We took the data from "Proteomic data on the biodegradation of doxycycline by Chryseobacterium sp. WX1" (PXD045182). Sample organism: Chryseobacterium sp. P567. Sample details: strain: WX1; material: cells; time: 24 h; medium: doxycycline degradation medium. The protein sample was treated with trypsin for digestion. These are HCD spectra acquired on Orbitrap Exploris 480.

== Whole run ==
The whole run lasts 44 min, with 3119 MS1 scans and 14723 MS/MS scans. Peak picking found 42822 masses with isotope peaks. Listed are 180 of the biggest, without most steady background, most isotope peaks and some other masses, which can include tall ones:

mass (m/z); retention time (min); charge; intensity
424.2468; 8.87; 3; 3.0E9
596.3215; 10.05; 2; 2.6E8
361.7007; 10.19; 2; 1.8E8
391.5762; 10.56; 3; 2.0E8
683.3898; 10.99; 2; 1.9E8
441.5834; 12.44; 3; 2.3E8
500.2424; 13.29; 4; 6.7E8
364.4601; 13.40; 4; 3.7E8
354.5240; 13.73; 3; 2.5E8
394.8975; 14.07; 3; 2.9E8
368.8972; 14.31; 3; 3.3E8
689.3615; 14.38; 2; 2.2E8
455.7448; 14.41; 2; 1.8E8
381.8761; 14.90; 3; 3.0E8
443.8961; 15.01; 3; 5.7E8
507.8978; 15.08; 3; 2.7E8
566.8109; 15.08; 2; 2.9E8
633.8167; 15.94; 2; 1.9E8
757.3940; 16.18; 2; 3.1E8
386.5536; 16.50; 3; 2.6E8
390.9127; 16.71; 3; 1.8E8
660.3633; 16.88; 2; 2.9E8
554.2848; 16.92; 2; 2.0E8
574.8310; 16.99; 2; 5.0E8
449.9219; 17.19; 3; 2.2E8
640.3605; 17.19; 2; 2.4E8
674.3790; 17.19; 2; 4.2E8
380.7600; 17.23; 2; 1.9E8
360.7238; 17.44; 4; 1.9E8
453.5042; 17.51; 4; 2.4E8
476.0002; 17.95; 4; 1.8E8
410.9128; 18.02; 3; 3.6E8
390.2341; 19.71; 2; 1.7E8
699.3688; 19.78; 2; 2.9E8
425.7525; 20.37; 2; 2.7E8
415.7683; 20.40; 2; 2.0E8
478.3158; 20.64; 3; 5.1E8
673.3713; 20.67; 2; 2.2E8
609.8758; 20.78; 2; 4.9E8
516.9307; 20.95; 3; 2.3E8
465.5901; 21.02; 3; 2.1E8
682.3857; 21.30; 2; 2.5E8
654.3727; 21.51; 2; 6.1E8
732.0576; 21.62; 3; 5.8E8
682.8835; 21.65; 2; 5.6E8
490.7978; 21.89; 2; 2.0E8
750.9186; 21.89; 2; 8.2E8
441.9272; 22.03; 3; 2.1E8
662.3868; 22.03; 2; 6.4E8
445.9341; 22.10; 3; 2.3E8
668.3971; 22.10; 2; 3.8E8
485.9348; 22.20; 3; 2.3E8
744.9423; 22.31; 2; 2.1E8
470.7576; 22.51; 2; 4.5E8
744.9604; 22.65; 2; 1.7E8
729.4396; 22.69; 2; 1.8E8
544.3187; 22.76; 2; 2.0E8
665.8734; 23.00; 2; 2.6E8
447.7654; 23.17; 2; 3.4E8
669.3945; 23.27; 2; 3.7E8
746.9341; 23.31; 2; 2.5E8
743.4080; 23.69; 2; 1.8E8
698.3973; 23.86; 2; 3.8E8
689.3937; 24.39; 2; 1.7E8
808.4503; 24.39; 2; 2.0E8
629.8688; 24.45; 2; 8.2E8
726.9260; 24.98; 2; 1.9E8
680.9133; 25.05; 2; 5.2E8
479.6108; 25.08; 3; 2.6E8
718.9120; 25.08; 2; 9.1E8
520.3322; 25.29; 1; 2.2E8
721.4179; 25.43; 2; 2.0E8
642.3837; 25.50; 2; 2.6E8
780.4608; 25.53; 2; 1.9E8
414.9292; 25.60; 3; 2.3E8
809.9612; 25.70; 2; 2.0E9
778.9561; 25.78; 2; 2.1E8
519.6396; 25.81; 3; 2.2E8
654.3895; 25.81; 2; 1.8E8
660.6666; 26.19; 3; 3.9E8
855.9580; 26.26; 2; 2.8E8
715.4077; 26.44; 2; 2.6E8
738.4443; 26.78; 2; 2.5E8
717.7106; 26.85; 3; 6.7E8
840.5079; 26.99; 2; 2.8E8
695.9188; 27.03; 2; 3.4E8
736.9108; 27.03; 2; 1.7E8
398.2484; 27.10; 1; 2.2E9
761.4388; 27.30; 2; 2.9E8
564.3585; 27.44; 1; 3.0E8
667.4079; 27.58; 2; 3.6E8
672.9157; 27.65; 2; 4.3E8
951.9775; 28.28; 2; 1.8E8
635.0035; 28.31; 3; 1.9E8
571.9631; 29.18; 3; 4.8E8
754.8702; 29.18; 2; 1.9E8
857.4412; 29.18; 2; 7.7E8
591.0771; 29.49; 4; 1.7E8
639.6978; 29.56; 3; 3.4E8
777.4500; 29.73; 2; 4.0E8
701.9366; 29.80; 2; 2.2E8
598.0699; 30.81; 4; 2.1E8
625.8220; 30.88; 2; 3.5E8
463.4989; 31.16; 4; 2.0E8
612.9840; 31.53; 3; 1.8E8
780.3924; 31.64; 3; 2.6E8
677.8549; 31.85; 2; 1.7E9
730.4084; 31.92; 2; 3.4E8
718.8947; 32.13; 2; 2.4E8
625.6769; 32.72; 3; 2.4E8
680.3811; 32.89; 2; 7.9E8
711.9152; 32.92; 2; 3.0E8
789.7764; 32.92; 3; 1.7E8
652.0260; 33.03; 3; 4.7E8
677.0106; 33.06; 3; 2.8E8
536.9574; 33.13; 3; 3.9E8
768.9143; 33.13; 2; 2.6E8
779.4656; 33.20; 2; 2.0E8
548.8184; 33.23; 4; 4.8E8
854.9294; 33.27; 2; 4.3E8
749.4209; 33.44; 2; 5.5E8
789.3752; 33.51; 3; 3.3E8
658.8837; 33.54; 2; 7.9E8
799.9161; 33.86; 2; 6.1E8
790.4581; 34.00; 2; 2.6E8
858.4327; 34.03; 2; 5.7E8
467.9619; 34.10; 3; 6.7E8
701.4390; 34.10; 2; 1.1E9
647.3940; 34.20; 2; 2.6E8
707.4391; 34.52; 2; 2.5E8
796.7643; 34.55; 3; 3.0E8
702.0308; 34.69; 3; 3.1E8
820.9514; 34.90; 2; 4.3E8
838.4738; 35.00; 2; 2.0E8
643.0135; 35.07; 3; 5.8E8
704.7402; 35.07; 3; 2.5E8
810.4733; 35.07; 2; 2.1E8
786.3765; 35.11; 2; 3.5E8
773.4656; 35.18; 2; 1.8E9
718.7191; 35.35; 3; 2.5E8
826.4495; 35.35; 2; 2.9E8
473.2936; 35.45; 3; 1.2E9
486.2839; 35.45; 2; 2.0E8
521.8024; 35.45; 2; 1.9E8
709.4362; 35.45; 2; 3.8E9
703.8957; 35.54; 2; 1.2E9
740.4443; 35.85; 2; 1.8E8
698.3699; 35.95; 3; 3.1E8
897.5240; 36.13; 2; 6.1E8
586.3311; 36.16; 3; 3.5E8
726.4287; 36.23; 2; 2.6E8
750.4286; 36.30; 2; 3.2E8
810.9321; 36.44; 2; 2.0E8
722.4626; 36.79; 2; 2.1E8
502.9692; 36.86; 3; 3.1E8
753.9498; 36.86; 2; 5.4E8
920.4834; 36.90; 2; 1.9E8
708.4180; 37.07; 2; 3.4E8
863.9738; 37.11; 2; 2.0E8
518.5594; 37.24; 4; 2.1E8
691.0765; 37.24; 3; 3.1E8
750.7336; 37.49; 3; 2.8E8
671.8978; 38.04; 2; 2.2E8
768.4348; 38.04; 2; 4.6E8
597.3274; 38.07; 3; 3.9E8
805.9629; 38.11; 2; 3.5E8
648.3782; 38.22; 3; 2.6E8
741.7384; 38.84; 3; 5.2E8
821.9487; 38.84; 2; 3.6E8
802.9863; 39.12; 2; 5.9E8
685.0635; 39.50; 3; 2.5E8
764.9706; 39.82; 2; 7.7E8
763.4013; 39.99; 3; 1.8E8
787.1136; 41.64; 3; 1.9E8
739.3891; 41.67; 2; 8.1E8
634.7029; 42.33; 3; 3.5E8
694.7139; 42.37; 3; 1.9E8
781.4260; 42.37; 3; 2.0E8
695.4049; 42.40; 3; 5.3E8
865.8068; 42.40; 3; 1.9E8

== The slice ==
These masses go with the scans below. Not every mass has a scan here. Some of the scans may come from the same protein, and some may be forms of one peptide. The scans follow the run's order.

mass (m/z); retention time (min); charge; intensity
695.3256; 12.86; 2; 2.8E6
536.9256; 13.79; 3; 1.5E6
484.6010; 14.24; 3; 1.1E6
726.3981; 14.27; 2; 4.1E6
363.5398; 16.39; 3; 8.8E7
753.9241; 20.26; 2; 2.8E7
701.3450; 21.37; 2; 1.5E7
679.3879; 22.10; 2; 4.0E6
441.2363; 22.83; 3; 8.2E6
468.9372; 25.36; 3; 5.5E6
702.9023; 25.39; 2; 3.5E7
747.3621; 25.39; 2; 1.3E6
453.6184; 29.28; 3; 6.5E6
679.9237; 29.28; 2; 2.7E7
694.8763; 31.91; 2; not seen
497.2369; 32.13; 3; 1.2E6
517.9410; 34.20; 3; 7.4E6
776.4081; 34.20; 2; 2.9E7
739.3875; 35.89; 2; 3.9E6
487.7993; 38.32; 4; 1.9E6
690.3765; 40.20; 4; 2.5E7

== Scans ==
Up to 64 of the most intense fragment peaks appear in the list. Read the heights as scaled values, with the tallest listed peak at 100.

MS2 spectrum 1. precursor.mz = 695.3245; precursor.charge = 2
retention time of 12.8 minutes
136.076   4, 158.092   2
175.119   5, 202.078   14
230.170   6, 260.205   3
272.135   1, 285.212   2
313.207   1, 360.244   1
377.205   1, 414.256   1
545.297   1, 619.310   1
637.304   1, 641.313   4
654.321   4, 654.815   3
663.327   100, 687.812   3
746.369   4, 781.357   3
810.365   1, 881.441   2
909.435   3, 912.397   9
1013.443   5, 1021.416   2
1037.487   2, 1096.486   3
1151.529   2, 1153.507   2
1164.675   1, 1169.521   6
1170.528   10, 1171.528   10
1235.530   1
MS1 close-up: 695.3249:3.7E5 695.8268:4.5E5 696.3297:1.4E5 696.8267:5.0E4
Peak labels: 136.08 is Imm-Y | 158.09 is y1-17 | 175.12 is y1 | 230.17 is intact tag | 272.14 is y2-17 | 377.21 is b1 | 414.26 is b2-64 | 545.30 is b3-64 | 637.30 is y5 | 663.33 is prec-64^2 | 746.37 is b6-64 | 781.36 is y7 | 810.37 is b6 | 909.44 is b7-64 | 912.40 is y8 | 1013.44 is y9 | 1037.49 is b8-64 | 1151.53 is b9-64
Best hit: (tmt)-M(ox)TMGSGYQNR (prob. 90%)
Source protein: T9SS type A sorting domain-containing protein (EU348_08870, A0A411DLN1, Chryseobacterium indologenes)

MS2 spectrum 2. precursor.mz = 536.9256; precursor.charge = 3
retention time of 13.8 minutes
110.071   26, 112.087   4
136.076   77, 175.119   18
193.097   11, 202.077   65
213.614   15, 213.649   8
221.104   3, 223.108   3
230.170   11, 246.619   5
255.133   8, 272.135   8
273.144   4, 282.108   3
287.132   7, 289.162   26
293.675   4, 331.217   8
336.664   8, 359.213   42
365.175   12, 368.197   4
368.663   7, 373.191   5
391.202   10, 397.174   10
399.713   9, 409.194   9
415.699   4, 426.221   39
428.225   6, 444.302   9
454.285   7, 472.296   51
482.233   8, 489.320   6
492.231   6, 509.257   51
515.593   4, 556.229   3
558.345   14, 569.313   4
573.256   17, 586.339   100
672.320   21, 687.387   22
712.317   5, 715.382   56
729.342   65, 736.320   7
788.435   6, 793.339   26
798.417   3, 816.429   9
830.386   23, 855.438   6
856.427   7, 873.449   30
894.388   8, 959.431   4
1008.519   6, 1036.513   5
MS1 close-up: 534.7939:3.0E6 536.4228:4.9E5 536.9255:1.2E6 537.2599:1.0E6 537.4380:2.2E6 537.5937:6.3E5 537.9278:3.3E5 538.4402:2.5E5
Peak labels: 110.07 is Imm-H | 112.09 is Imm-R-17 | 136.08 is Imm-Y | 175.12 is y1 | 213.61 is y3^2 | 230.17 is intact tag | 255.13 is y4-64^2 | 272.14 is y2-17 | 287.13 is y4^2 | 289.16 is y2 | 331.22 is a1 | 336.66 is y5-64^2 | 359.21 is b1 | 365.18 is y6-64^2 | 368.66 is y5^2 | 397.17 is y6^2 | 409.19 is y3-17 | 426.22 is y3 | 444.30 is a2 | 454.29 is b2-18 | 472.30 is b2 | 509.26 is y4-64 | 515.59 is prec-64^3 | 556.23 is y4-17 | 558.35 is a3 | 569.31 is b3-17 | 573.26 is y4 | 586.34 is b3 | 672.32 is y5-64 | 687.39 is a4 | 715.38 is b4 | 729.34 is y6-64 | 736.32 is y5 | 788.44 is a5 | 793.34 is y6 | 798.42 is b5-18 | 816.43 is b5 | 830.39 is y7-64 | 855.44 is b6-18 | 856.43 is b6-17 | 873.45 is b6 | 894.39 is y7 | 959.43 is y8-64 | 1008.52 is a7 | 1036.51 is b7
Best hit: (tmt)-ELNETGYM(ox)HNR (prob. 99%)
Source protein: Deoxyribodipyrimidine photo-lyase (EU348_21770, A0A411DTI7, Chryseobacterium indologenes)

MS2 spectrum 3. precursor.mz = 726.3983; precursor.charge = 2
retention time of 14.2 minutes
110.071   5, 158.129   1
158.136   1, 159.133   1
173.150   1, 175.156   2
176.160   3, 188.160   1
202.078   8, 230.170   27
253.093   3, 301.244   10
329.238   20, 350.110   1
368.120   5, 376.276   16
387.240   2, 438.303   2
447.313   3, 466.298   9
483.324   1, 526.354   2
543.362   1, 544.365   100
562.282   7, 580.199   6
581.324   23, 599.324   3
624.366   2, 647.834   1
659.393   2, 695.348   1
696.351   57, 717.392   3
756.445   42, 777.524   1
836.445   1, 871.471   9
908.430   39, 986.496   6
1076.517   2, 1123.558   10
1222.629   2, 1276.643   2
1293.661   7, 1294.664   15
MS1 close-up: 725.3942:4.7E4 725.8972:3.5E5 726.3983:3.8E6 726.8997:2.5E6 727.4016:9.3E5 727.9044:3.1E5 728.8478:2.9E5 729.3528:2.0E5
Peak labels: 110.07 is Imm-H | 230.17 is intact tag | 253.09 is HD internal | 301.24 is a1 | 329.24 is b1 | 368.12 is HDD internal | 376.28 is y1 | 438.30 is a2 | 447.31 is y2 | 466.30 is b2 | 526.35 is y3-18 | 544.37 is y3 | 562.28 is y8^2 | 581.32 is b3 | 659.39 is y4 | 696.35 is b4 | 717.39 is prec-18^2 | 756.45 is y5 | 871.47 is y6 | 908.43 is b6 | 986.50 is y7 | 1076.52 is b8 | 1123.56 is y8
Best hit: (tmt)-VHDDPDPAK(tmt) (prob. 99%)
Source protein: Ribonuclease R (rnr, A0A411DS81, Chryseobacterium indologenes)

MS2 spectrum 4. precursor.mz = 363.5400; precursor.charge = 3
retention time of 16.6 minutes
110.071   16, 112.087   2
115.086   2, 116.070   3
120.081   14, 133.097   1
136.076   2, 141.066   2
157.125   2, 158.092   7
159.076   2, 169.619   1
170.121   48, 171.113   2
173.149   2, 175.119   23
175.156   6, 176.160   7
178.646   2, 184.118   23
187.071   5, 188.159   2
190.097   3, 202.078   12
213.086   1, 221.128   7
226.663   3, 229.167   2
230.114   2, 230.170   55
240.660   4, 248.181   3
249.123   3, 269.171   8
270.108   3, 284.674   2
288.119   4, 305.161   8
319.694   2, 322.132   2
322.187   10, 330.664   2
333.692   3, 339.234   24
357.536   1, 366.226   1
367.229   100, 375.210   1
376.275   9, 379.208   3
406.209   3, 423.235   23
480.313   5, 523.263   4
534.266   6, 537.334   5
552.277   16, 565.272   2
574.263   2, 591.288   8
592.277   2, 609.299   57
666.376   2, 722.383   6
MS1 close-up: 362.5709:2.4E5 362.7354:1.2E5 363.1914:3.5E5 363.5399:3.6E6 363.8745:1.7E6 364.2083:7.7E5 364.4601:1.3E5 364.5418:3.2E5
Peak labels: 110.07 is Imm-H | 112.09 is Imm-R-17 | 120.08 is Imm-F | 158.09 is y1-17 | 159.08 is GE-28 internal | 171.11 is LG internal | 175.12 is y1 | 184.12 is b1^2 | 187.07 is GE internal | 221.13 is TF-28 internal | 230.17 is intact tag | 240.66 is b2^2 | 249.12 is TF internal | 269.17 is b3^2 | 270.11 is GET-18 internal | 288.12 is GET internal | 305.16 is y2-17 | 322.19 is y2 | 333.69 is b4^2 | 339.23 is a1 | 357.54 is prec-18^3 | 367.23 is b1 | 375.21 is b5-18^2 | 406.21 is y3-17 | 423.24 is y3 | 480.31 is b2 | 534.27 is y4-18 | 537.33 is b3 | 552.28 is y4 | 591.29 is y5-18 | 592.28 is y5-17 | 609.30 is y5 | 666.38 is b4 | 722.38 is y6
Best hit: (tmt)-HLGETFR (prob. 99%)
Source protein: Ribonuclease R (rnr, A0A411DS81, Chryseobacterium indologenes)

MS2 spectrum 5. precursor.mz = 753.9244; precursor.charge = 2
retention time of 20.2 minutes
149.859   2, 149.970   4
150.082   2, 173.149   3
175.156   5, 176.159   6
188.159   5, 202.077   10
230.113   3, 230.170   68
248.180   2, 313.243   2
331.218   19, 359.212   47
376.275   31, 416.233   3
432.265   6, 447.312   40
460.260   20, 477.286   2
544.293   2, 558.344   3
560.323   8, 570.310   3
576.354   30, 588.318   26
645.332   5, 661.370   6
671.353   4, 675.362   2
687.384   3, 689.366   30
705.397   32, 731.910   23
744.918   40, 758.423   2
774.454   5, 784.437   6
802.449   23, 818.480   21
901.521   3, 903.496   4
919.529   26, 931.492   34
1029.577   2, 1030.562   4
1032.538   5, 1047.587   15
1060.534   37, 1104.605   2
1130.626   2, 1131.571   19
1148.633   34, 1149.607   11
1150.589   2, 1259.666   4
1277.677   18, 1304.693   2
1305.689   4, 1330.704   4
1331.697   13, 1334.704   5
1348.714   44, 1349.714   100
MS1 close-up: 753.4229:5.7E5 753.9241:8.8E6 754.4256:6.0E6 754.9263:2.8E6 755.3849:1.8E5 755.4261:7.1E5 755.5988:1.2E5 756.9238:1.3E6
Peak labels: 230.11 is TQ internal | 230.17 is intact tag | 331.22 is a1 | 359.21 is b1 | 376.28 is y1 | 432.27 is a2 | 447.31 is y2 | 460.26 is b2 | 558.34 is y3-18 | 560.32 is a3 | 570.31 is b3-18 | 576.35 is y3 | 588.32 is b3 | 661.37 is a4 | 671.35 is b4-18 | 687.38 is y4-18 | 689.37 is b4 | 705.40 is y4 | 744.92 is prec-18^2 | 774.45 is a5 | 784.44 is b5-18 | 802.45 is b5 | 818.48 is y5 | 901.52 is y6-18 | 903.50 is a6 | 919.53 is y6 | 931.49 is b6 | 1029.58 is y7-18 | 1030.56 is y7-17 | 1032.54 is a7 | 1047.59 is y7 | 1060.53 is b7 | 1130.63 is y8-18 | 1131.57 is b8 | 1148.63 is y8
Best hit: (tmt)-ETQTLEEAK(tmt) (prob. 99%)
Source protein: Insulinase family protein (EU348_11810, A0A411DN86, Chryseobacterium indologenes)

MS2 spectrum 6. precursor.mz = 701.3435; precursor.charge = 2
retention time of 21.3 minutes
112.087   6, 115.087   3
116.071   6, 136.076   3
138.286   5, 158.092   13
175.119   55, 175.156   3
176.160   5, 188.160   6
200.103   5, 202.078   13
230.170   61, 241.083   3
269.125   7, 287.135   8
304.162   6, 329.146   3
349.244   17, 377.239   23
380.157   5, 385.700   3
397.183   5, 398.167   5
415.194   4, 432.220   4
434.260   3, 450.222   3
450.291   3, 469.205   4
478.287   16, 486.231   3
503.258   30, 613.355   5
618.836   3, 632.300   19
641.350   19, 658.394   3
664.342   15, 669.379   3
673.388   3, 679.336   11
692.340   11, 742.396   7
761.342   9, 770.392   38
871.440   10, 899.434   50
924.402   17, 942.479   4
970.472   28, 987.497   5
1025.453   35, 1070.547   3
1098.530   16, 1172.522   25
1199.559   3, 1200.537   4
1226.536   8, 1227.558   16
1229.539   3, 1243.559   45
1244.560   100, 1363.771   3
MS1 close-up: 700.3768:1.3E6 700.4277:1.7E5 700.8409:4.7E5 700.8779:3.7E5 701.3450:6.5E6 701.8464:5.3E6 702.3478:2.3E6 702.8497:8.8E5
Peak labels: 112.09 is Imm-R-17 | 136.08 is Imm-Y | 158.09 is y1-17 | 175.12 is y1 | 200.10 is AQ internal | 230.17 is intact tag | 287.14 is y2-17 | 304.16 is y2 | 329.15 is EAQ internal | 349.24 is a1 | 377.24 is b1 | 415.19 is y3-17 | 432.22 is y3 | 450.29 is a2 | 478.29 is b2 | 486.23 is y4-17 | 503.26 is y4 | 613.36 is a3 | 632.30 is y5 | 641.35 is b3 | 692.34 is prec-18^2 | 742.40 is a4 | 761.34 is y6 | 770.39 is b4 | 871.44 is a5 | 899.43 is b5 | 924.40 is y7 | 942.48 is a6 | 970.47 is b6 | 1025.45 is y8 | 1098.53 is b7
Best hit: (tmt)-FTYEEAQER (prob. 99%)
Source protein: Ribonuclease R (rnr, A0A411DS81, Chryseobacterium indologenes)

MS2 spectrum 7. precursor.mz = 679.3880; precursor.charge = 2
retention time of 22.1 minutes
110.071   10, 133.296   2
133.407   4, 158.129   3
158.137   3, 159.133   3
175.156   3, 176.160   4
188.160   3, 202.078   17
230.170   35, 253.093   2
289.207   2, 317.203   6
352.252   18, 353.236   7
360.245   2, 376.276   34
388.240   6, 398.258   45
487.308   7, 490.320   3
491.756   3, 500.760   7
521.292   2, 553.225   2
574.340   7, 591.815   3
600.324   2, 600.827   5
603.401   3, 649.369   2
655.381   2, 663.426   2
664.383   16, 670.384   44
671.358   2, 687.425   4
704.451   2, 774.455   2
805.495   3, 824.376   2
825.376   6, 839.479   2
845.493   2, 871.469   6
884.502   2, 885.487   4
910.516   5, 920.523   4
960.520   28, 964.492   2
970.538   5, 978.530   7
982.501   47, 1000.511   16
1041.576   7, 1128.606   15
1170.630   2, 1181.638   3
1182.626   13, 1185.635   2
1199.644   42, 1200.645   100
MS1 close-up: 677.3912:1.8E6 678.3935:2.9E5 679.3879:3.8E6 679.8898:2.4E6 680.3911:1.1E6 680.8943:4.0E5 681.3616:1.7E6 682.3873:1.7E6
Peak labels: 230.17 is intact tag | 289.21 is a1 | 317.20 is b1 | 360.25 is a2 | 376.28 is y1 | 388.24 is b2 | 487.31 is b3 | 521.29 is y8^2 | 574.34 is b4 | 670.38 is prec-18^2 | 671.36 is y4 | 687.43 is b5 | 774.46 is b6 | 845.49 is b7 | 871.47 is y6 | 964.49 is b8-18 | 970.54 is y7 | 982.50 is b8 | 1041.58 is y8
Best hit: (tmt)-SAVSISADK(tmt) with a sodium ion in place of a proton (+21.982 Da) (unlocalised) (prob. 90%)
Source protein: Large ribosomal subunit protein uL15 (rplO, A0A1Z3W7E7, Chryseobacterium indologenes)

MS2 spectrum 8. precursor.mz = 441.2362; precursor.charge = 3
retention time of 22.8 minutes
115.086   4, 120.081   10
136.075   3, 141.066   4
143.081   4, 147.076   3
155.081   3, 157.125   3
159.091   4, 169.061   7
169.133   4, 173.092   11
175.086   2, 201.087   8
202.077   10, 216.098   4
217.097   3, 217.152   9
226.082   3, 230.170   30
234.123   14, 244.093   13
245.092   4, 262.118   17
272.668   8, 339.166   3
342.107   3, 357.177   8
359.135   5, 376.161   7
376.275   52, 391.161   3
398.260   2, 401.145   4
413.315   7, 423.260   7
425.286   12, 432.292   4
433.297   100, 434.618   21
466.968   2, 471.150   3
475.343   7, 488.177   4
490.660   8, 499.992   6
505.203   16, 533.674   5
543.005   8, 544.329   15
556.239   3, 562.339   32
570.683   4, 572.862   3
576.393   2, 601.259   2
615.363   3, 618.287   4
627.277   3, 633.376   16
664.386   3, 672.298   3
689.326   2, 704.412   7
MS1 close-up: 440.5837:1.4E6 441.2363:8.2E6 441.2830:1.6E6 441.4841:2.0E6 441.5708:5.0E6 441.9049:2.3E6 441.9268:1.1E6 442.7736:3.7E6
Peak labels: 115.09 is AA-28 internal | 120.08 is Imm-F | 143.08 is AA internal | 173.09 is AE-28 internal | 201.09 is AE internal | 216.10 is NE-28 internal | 217.15 is y2^2 | 226.08 is NE-18 internal | 230.17 is intact tag | 234.12 is a2 | 244.09 is NE internal | 245.09 is b2-17 | 262.12 is b2 | 272.67 is y3-18^2 | 339.17 is NEL-18 internal | 357.18 is NEL internal | 359.14 is b3-17 | 376.16 is b3 | 376.28 is y1 | 391.16 is FNE internal | 433.30 is y2 | 488.18 is b4-17 | 505.20 is b4 | 544.33 is y3-18 | 562.34 is y3 | 601.26 is b5-17 | 615.36 is y4-18 | 618.29 is b5 | 633.38 is y4 | 672.30 is b6-17 | 689.33 is b6 | 704.41 is y5
Best hit: NFNELAAEGK(tmt) (prob. 99%)
Source protein: Chaperone protein ClpB (clpB, A0AAJ1R5T1, Chryseobacterium gambrini)

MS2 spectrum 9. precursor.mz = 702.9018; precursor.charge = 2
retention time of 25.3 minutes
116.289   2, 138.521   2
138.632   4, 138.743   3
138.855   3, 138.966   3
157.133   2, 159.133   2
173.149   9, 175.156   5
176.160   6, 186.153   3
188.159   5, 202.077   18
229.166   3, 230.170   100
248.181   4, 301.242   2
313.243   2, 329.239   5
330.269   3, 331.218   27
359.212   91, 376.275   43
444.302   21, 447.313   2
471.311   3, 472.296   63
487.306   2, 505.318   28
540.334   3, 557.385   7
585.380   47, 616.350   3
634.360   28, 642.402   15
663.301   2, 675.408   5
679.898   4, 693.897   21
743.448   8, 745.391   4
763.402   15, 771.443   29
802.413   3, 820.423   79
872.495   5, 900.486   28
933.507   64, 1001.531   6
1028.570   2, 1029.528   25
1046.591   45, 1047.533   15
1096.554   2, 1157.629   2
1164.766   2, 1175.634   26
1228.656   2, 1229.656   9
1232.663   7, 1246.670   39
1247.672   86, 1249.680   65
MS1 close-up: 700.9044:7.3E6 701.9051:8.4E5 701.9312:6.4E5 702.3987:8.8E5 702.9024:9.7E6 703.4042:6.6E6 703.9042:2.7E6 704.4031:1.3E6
Peak labels: 230.17 is intact tag | 331.22 is a1 | 359.21 is b1 | 376.28 is y1 | 444.30 is a2 | 472.30 is b2 | 487.31 is y2-18 | 505.32 is y2 | 557.39 is a3 | 585.38 is b3 | 616.35 is y3-18 | 634.36 is y3 | 642.40 is b4 | 693.90 is prec-18^2 | 743.45 is a5 | 745.39 is y4-18 | 763.40 is y4 | 771.44 is b5 | 802.41 is y5-18 | 820.42 is y5 | 872.50 is a6 | 900.49 is b6 | 933.51 is y6 | 1001.53 is a7 | 1029.53 is b7 | 1046.59 is y7
Best hit: (tmt)-EILGEEEK(tmt) (prob. 99%)
Source protein: Urocanate hydratase (hutU, A0A411DMG6, Chryseobacterium indologenes)

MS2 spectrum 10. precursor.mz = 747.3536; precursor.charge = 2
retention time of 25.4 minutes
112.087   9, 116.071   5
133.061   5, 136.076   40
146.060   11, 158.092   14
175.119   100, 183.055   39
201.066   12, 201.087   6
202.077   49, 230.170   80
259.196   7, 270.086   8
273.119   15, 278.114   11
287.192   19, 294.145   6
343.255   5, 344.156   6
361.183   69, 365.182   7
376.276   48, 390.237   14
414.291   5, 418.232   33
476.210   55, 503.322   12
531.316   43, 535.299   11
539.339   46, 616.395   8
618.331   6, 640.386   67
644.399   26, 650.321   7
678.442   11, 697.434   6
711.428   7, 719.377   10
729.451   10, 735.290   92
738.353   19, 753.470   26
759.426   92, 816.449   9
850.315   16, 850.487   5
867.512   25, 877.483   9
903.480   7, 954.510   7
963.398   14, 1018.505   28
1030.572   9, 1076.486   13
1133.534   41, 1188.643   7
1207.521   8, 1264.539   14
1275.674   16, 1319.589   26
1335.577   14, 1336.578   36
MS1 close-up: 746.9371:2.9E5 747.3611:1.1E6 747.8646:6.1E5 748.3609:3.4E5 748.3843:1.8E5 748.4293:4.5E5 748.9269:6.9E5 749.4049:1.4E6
Peak labels: 112.09 is Imm-R-17 | 158.09 is y1-17 | 175.12 is y1 | 230.17 is intact tag | 259.20 is a1 | 273.12 is y2-17 | 287.19 is b1 | 344.16 is y3-17 | 361.18 is y3 | 390.24 is a2 | 418.23 is b2 | 476.21 is y4 | 503.32 is a3 | 531.32 is b3 | 644.40 is b4 | 735.29 is y7 | 738.35 is prec-18^2 | 759.43 is b5 | 816.45 is b6 | 850.32 is y8 | 903.48 is b7 | 963.40 is y9 | 1018.51 is b8 | 1076.49 is y10 | 1133.53 is b9 | 1207.52 is y11 | 1319.59 is b11
Best hit: (tmt)-GMLLDGSDDADR (prob. 90%)
Source protein: Urocanate hydratase (hutU, A0A411DMG6, Chryseobacterium indologenes)

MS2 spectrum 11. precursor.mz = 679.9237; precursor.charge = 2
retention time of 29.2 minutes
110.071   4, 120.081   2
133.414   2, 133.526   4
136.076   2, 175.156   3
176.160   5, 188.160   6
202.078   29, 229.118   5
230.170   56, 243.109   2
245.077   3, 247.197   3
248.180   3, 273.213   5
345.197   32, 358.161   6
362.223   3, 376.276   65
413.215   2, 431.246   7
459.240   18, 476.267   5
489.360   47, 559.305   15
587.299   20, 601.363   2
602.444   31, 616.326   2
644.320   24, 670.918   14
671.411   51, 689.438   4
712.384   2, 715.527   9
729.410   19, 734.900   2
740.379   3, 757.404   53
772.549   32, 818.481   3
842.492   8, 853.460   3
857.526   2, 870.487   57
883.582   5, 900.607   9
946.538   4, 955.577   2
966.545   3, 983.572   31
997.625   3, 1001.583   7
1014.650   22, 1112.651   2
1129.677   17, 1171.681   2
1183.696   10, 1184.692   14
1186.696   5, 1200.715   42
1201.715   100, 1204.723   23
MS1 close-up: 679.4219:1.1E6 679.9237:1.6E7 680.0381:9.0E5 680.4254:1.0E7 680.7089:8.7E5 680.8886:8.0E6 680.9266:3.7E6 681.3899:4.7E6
Peak labels: 230.17 is intact tag | 243.11 is NQ internal | 345.20 is b1 | 376.28 is y1 | 413.22 is NQGL internal | 431.25 is a2 | 459.24 is b2 | 489.36 is y2 | 559.31 is a3 | 587.30 is b3 | 602.44 is y3 | 616.33 is a4 | 644.32 is b4 | 670.92 is prec-18^2 | 671.41 is prec-17^2 | 715.53 is y4 | 729.41 is a5 | 740.38 is b5-17 | 757.40 is b5 | 772.55 is y5 | 842.49 is a6 | 853.46 is b6-17 | 870.49 is b6 | 883.58 is y6-17 | 900.61 is y6 | 955.58 is a7 | 966.55 is b7-17 | 983.57 is b7 | 997.63 is y7-17 | 1014.65 is y7
Best hit: (tmt)-DNQGLIIK(tmt) (prob. 99%)
Source protein: Sigma-70 family RNA polymerase sigma factor (EG352_10570, A0AAD0Z081, Chryseobacterium indologenes)

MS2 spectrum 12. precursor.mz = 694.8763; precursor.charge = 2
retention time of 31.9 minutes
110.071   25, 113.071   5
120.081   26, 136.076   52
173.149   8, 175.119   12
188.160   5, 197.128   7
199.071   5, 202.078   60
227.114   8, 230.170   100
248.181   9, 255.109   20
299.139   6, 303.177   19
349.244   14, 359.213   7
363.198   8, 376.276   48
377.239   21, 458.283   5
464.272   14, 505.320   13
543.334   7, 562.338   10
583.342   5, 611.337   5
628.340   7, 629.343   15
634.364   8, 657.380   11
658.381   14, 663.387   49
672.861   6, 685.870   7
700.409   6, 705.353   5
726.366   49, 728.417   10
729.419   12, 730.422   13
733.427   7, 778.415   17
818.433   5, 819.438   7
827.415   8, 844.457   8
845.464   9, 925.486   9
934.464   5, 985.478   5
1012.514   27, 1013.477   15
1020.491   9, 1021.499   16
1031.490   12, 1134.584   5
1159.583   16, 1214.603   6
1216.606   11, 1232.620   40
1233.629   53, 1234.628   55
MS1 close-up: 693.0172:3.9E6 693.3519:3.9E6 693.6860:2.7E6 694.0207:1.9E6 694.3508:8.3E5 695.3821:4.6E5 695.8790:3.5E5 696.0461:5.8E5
Peak labels: 120.08 is Imm-F | 230.17 is intact tag | 349.24 is a1 | 376.28 is y1 | 377.24 is b1 | 464.27 is b2 | 505.32 is y2 | 562.34 is y3 | 583.34 is a3 | 611.34 is b3 | 663.39 is y4 | 685.87 is prec-18^2 | 726.37 is b4 | 778.42 is y5 | 827.42 is b5 | 925.49 is y6 | 985.48 is a7 | 1012.51 is y7 | 1013.48 is b7
Best hit: (tmt)-FSFDTGEK(tmt) (prob. 99%)
Source protein: T9SS type A sorting domain-containing protein (EU348_08870, A0A411DLN1, Chryseobacterium indologenes)

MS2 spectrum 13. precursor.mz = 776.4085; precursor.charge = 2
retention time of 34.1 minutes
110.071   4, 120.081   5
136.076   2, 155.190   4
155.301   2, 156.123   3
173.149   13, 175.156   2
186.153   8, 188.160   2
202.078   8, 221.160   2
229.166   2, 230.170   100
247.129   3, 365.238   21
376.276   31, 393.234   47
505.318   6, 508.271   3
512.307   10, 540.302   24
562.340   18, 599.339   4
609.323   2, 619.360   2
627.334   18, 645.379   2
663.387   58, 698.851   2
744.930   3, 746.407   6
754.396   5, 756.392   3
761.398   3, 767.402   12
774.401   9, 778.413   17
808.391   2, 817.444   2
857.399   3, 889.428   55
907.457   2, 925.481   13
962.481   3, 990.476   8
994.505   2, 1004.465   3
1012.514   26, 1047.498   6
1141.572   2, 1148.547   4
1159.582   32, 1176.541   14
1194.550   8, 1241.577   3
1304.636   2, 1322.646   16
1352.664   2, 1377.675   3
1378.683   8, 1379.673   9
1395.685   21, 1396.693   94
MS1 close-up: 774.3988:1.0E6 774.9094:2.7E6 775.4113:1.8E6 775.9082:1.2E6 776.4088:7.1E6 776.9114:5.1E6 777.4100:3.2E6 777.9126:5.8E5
Relative to scan 12, the neutral mass is about 163.06 Da heavier. Shared peaks include scan 12's y1, y2, y3, y4, y5, y6 and y7. Moved by the same mass: that scan's b1 to 540.30 (b2 here), b2 to 627.33 (b3 here), b3 to 774.40 (b4 here), b4 to 889.43 (b5 here), b5 to 990.48 (b6 here).
Peak labels: 120.08 is Imm-F | 136.08 is Imm-Y | 230.17 is intact tag | 365.24 is a1 | 376.28 is y1 | 393.23 is b1 | 505.32 is y2 | 512.31 is a2 | 540.30 is b2 | 562.34 is y3 | 599.34 is a3 | 609.32 is b3-18 | 627.33 is b3 | 645.38 is y4-18 | 663.39 is y4 | 746.41 is a4 | 756.39 is b4-18 | 767.40 is prec-18^2 | 774.40 is b4 | 778.41 is y5 | 889.43 is b5 | 925.48 is y6 | 962.48 is a6 | 990.48 is b6 | 994.51 is y7-18 | 1012.51 is y7 | 1047.50 is b7 | 1141.57 is y8-18 | 1148.55 is a8 | 1159.58 is y8 | 1176.54 is b8
Best hit: (tmt)-YFSFDTGEK(tmt) (prob. 99%)
Source protein: T9SS type A sorting domain-containing protein (EU348_08870, A0A411DLN1, Chryseobacterium indologenes)

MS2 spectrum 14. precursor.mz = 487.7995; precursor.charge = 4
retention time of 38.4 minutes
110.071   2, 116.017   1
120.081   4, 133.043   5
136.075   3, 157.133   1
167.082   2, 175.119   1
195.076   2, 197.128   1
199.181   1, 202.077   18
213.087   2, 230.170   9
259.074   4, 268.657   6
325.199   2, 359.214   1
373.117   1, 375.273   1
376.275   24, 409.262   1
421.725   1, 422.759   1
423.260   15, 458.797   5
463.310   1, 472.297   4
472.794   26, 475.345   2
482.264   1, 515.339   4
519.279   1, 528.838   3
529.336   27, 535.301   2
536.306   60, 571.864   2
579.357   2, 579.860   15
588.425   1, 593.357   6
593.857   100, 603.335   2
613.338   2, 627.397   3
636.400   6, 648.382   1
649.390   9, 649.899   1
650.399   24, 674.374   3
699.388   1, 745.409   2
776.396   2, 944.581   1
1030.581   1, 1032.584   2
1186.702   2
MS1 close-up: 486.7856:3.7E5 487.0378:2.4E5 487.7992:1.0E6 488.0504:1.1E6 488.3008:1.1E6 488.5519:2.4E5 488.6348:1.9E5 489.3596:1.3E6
Peak labels: 133.04 is Imm-C(cam) | 230.17 is intact tag | 268.66 is y2^2 | 325.20 is y3^2 | 359.21 is b1 | 376.28 is y1 | 423.26 is b3^2 | 472.79 is b4^2 | 519.28 is y2-17 | 529.34 is b5^2 | 536.31 is y2 | 593.86 is b6^2 | 649.39 is y3 | 650.40 is b7^2 | 944.58 is b4 | 1186.70 is b6
Best hit: (tmt)-EK(tmt)EVLELIC(cam)K(tmt) (prob. 99%)
Source protein: Response regulator transcription factor (EU348_02975, A0A411DIT1, Chryseobacterium indologenes)

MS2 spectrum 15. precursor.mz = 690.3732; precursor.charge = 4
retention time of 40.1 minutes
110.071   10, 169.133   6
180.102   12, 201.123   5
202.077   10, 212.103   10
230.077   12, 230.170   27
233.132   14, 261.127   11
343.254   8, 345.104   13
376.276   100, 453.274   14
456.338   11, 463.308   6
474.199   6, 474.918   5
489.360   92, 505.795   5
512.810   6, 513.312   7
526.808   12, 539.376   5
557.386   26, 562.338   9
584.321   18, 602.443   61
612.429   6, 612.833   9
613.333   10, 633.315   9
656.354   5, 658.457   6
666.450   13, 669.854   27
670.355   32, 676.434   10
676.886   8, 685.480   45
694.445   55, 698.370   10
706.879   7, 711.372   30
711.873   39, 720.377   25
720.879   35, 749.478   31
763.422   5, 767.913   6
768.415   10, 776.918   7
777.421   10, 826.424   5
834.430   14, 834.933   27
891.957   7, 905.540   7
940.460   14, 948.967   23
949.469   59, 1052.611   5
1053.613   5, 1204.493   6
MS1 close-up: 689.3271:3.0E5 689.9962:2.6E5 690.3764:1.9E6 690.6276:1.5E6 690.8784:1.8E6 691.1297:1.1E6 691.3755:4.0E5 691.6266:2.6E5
Peak labels: -
Best hit: unassigned

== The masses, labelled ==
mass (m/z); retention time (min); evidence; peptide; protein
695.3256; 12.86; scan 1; (tmt)-M(ox)TMGSGYQNR; T9SS type A sorting domain-containing protein (A0A411DLN1)
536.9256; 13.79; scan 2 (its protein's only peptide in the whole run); (tmt)-ELNETGYM(ox)HNR; Deoxyribodipyrimidine photo-lyase (A0A411DTI7) (rests on one peptide)
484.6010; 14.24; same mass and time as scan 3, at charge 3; (tmt)-VHDDPDPAK(tmt); rnr
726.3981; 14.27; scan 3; (tmt)-VHDDPDPAK(tmt); rnr
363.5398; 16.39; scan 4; (tmt)-HLGETFR; rnr
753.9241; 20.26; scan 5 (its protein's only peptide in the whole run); (tmt)-ETQTLEEAK(tmt); Insulinase family protein (A0A411DN86) (rests on one peptide)
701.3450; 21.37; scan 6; (tmt)-FTYEEAQER; rnr
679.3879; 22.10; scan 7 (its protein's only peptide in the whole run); (tmt)-SAVSISADK(tmt) with a sodium ion in place of a proton (+21.982 Da); the site is not settled; rplO (rests on one peptide)
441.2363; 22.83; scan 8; NFNELAAEGK(tmt); clpB
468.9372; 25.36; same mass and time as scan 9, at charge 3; (tmt)-EILGEEEK(tmt); hutU
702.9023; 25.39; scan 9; (tmt)-EILGEEEK(tmt); hutU
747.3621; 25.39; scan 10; (tmt)-GMLLDGSDDADR; hutU
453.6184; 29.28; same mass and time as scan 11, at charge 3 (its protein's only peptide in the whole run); (tmt)-DNQGLIIK(tmt); Sigma-70 family RNA polymerase sigma factor (A0AAD0Z081) (rests on one peptide)
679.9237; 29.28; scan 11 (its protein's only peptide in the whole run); (tmt)-DNQGLIIK(tmt); Sigma-70 family RNA polymerase sigma factor (A0AAD0Z081) (rests on one peptide)
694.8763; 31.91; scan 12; (tmt)-FSFDTGEK(tmt); T9SS type A sorting domain-containing protein (A0A411DLN1)
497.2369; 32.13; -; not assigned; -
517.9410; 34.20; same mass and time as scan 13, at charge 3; (tmt)-YFSFDTGEK(tmt); T9SS type A sorting domain-containing protein (A0A411DLN1)
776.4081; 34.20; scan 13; (tmt)-YFSFDTGEK(tmt); T9SS type A sorting domain-containing protein (A0A411DLN1)
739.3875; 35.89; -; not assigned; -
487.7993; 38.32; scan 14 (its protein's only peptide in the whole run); (tmt)-EK(tmt)EVLELIC(cam)K(tmt); Response regulator transcription factor (A0A411DIT1) (rests on one peptide)
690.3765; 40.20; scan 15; not assigned; -

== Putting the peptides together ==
- Scans 1, 12 and 13: 3 peptides of T9SS type A sorting domain-containing protein (EU348_08870, A0A411DLN1, Chryseobacterium indologenes). These scans cover residues 33-42 and 208-216 of its 430 residues.
- Scans 3, 4 and 6: 3 peptides of Ribonuclease R (rnr, A0A411DS81, Chryseobacterium indologenes). These scans cover residues 383-391, 487-495 and 599-605 of its 683 residues.
- Scans 9 and 10: 2 peptides of Urocanate hydratase (hutU, A0A411DMG6, Chryseobacterium indologenes). These scans cover residues 33-40 and 598-609 of its 661 residues.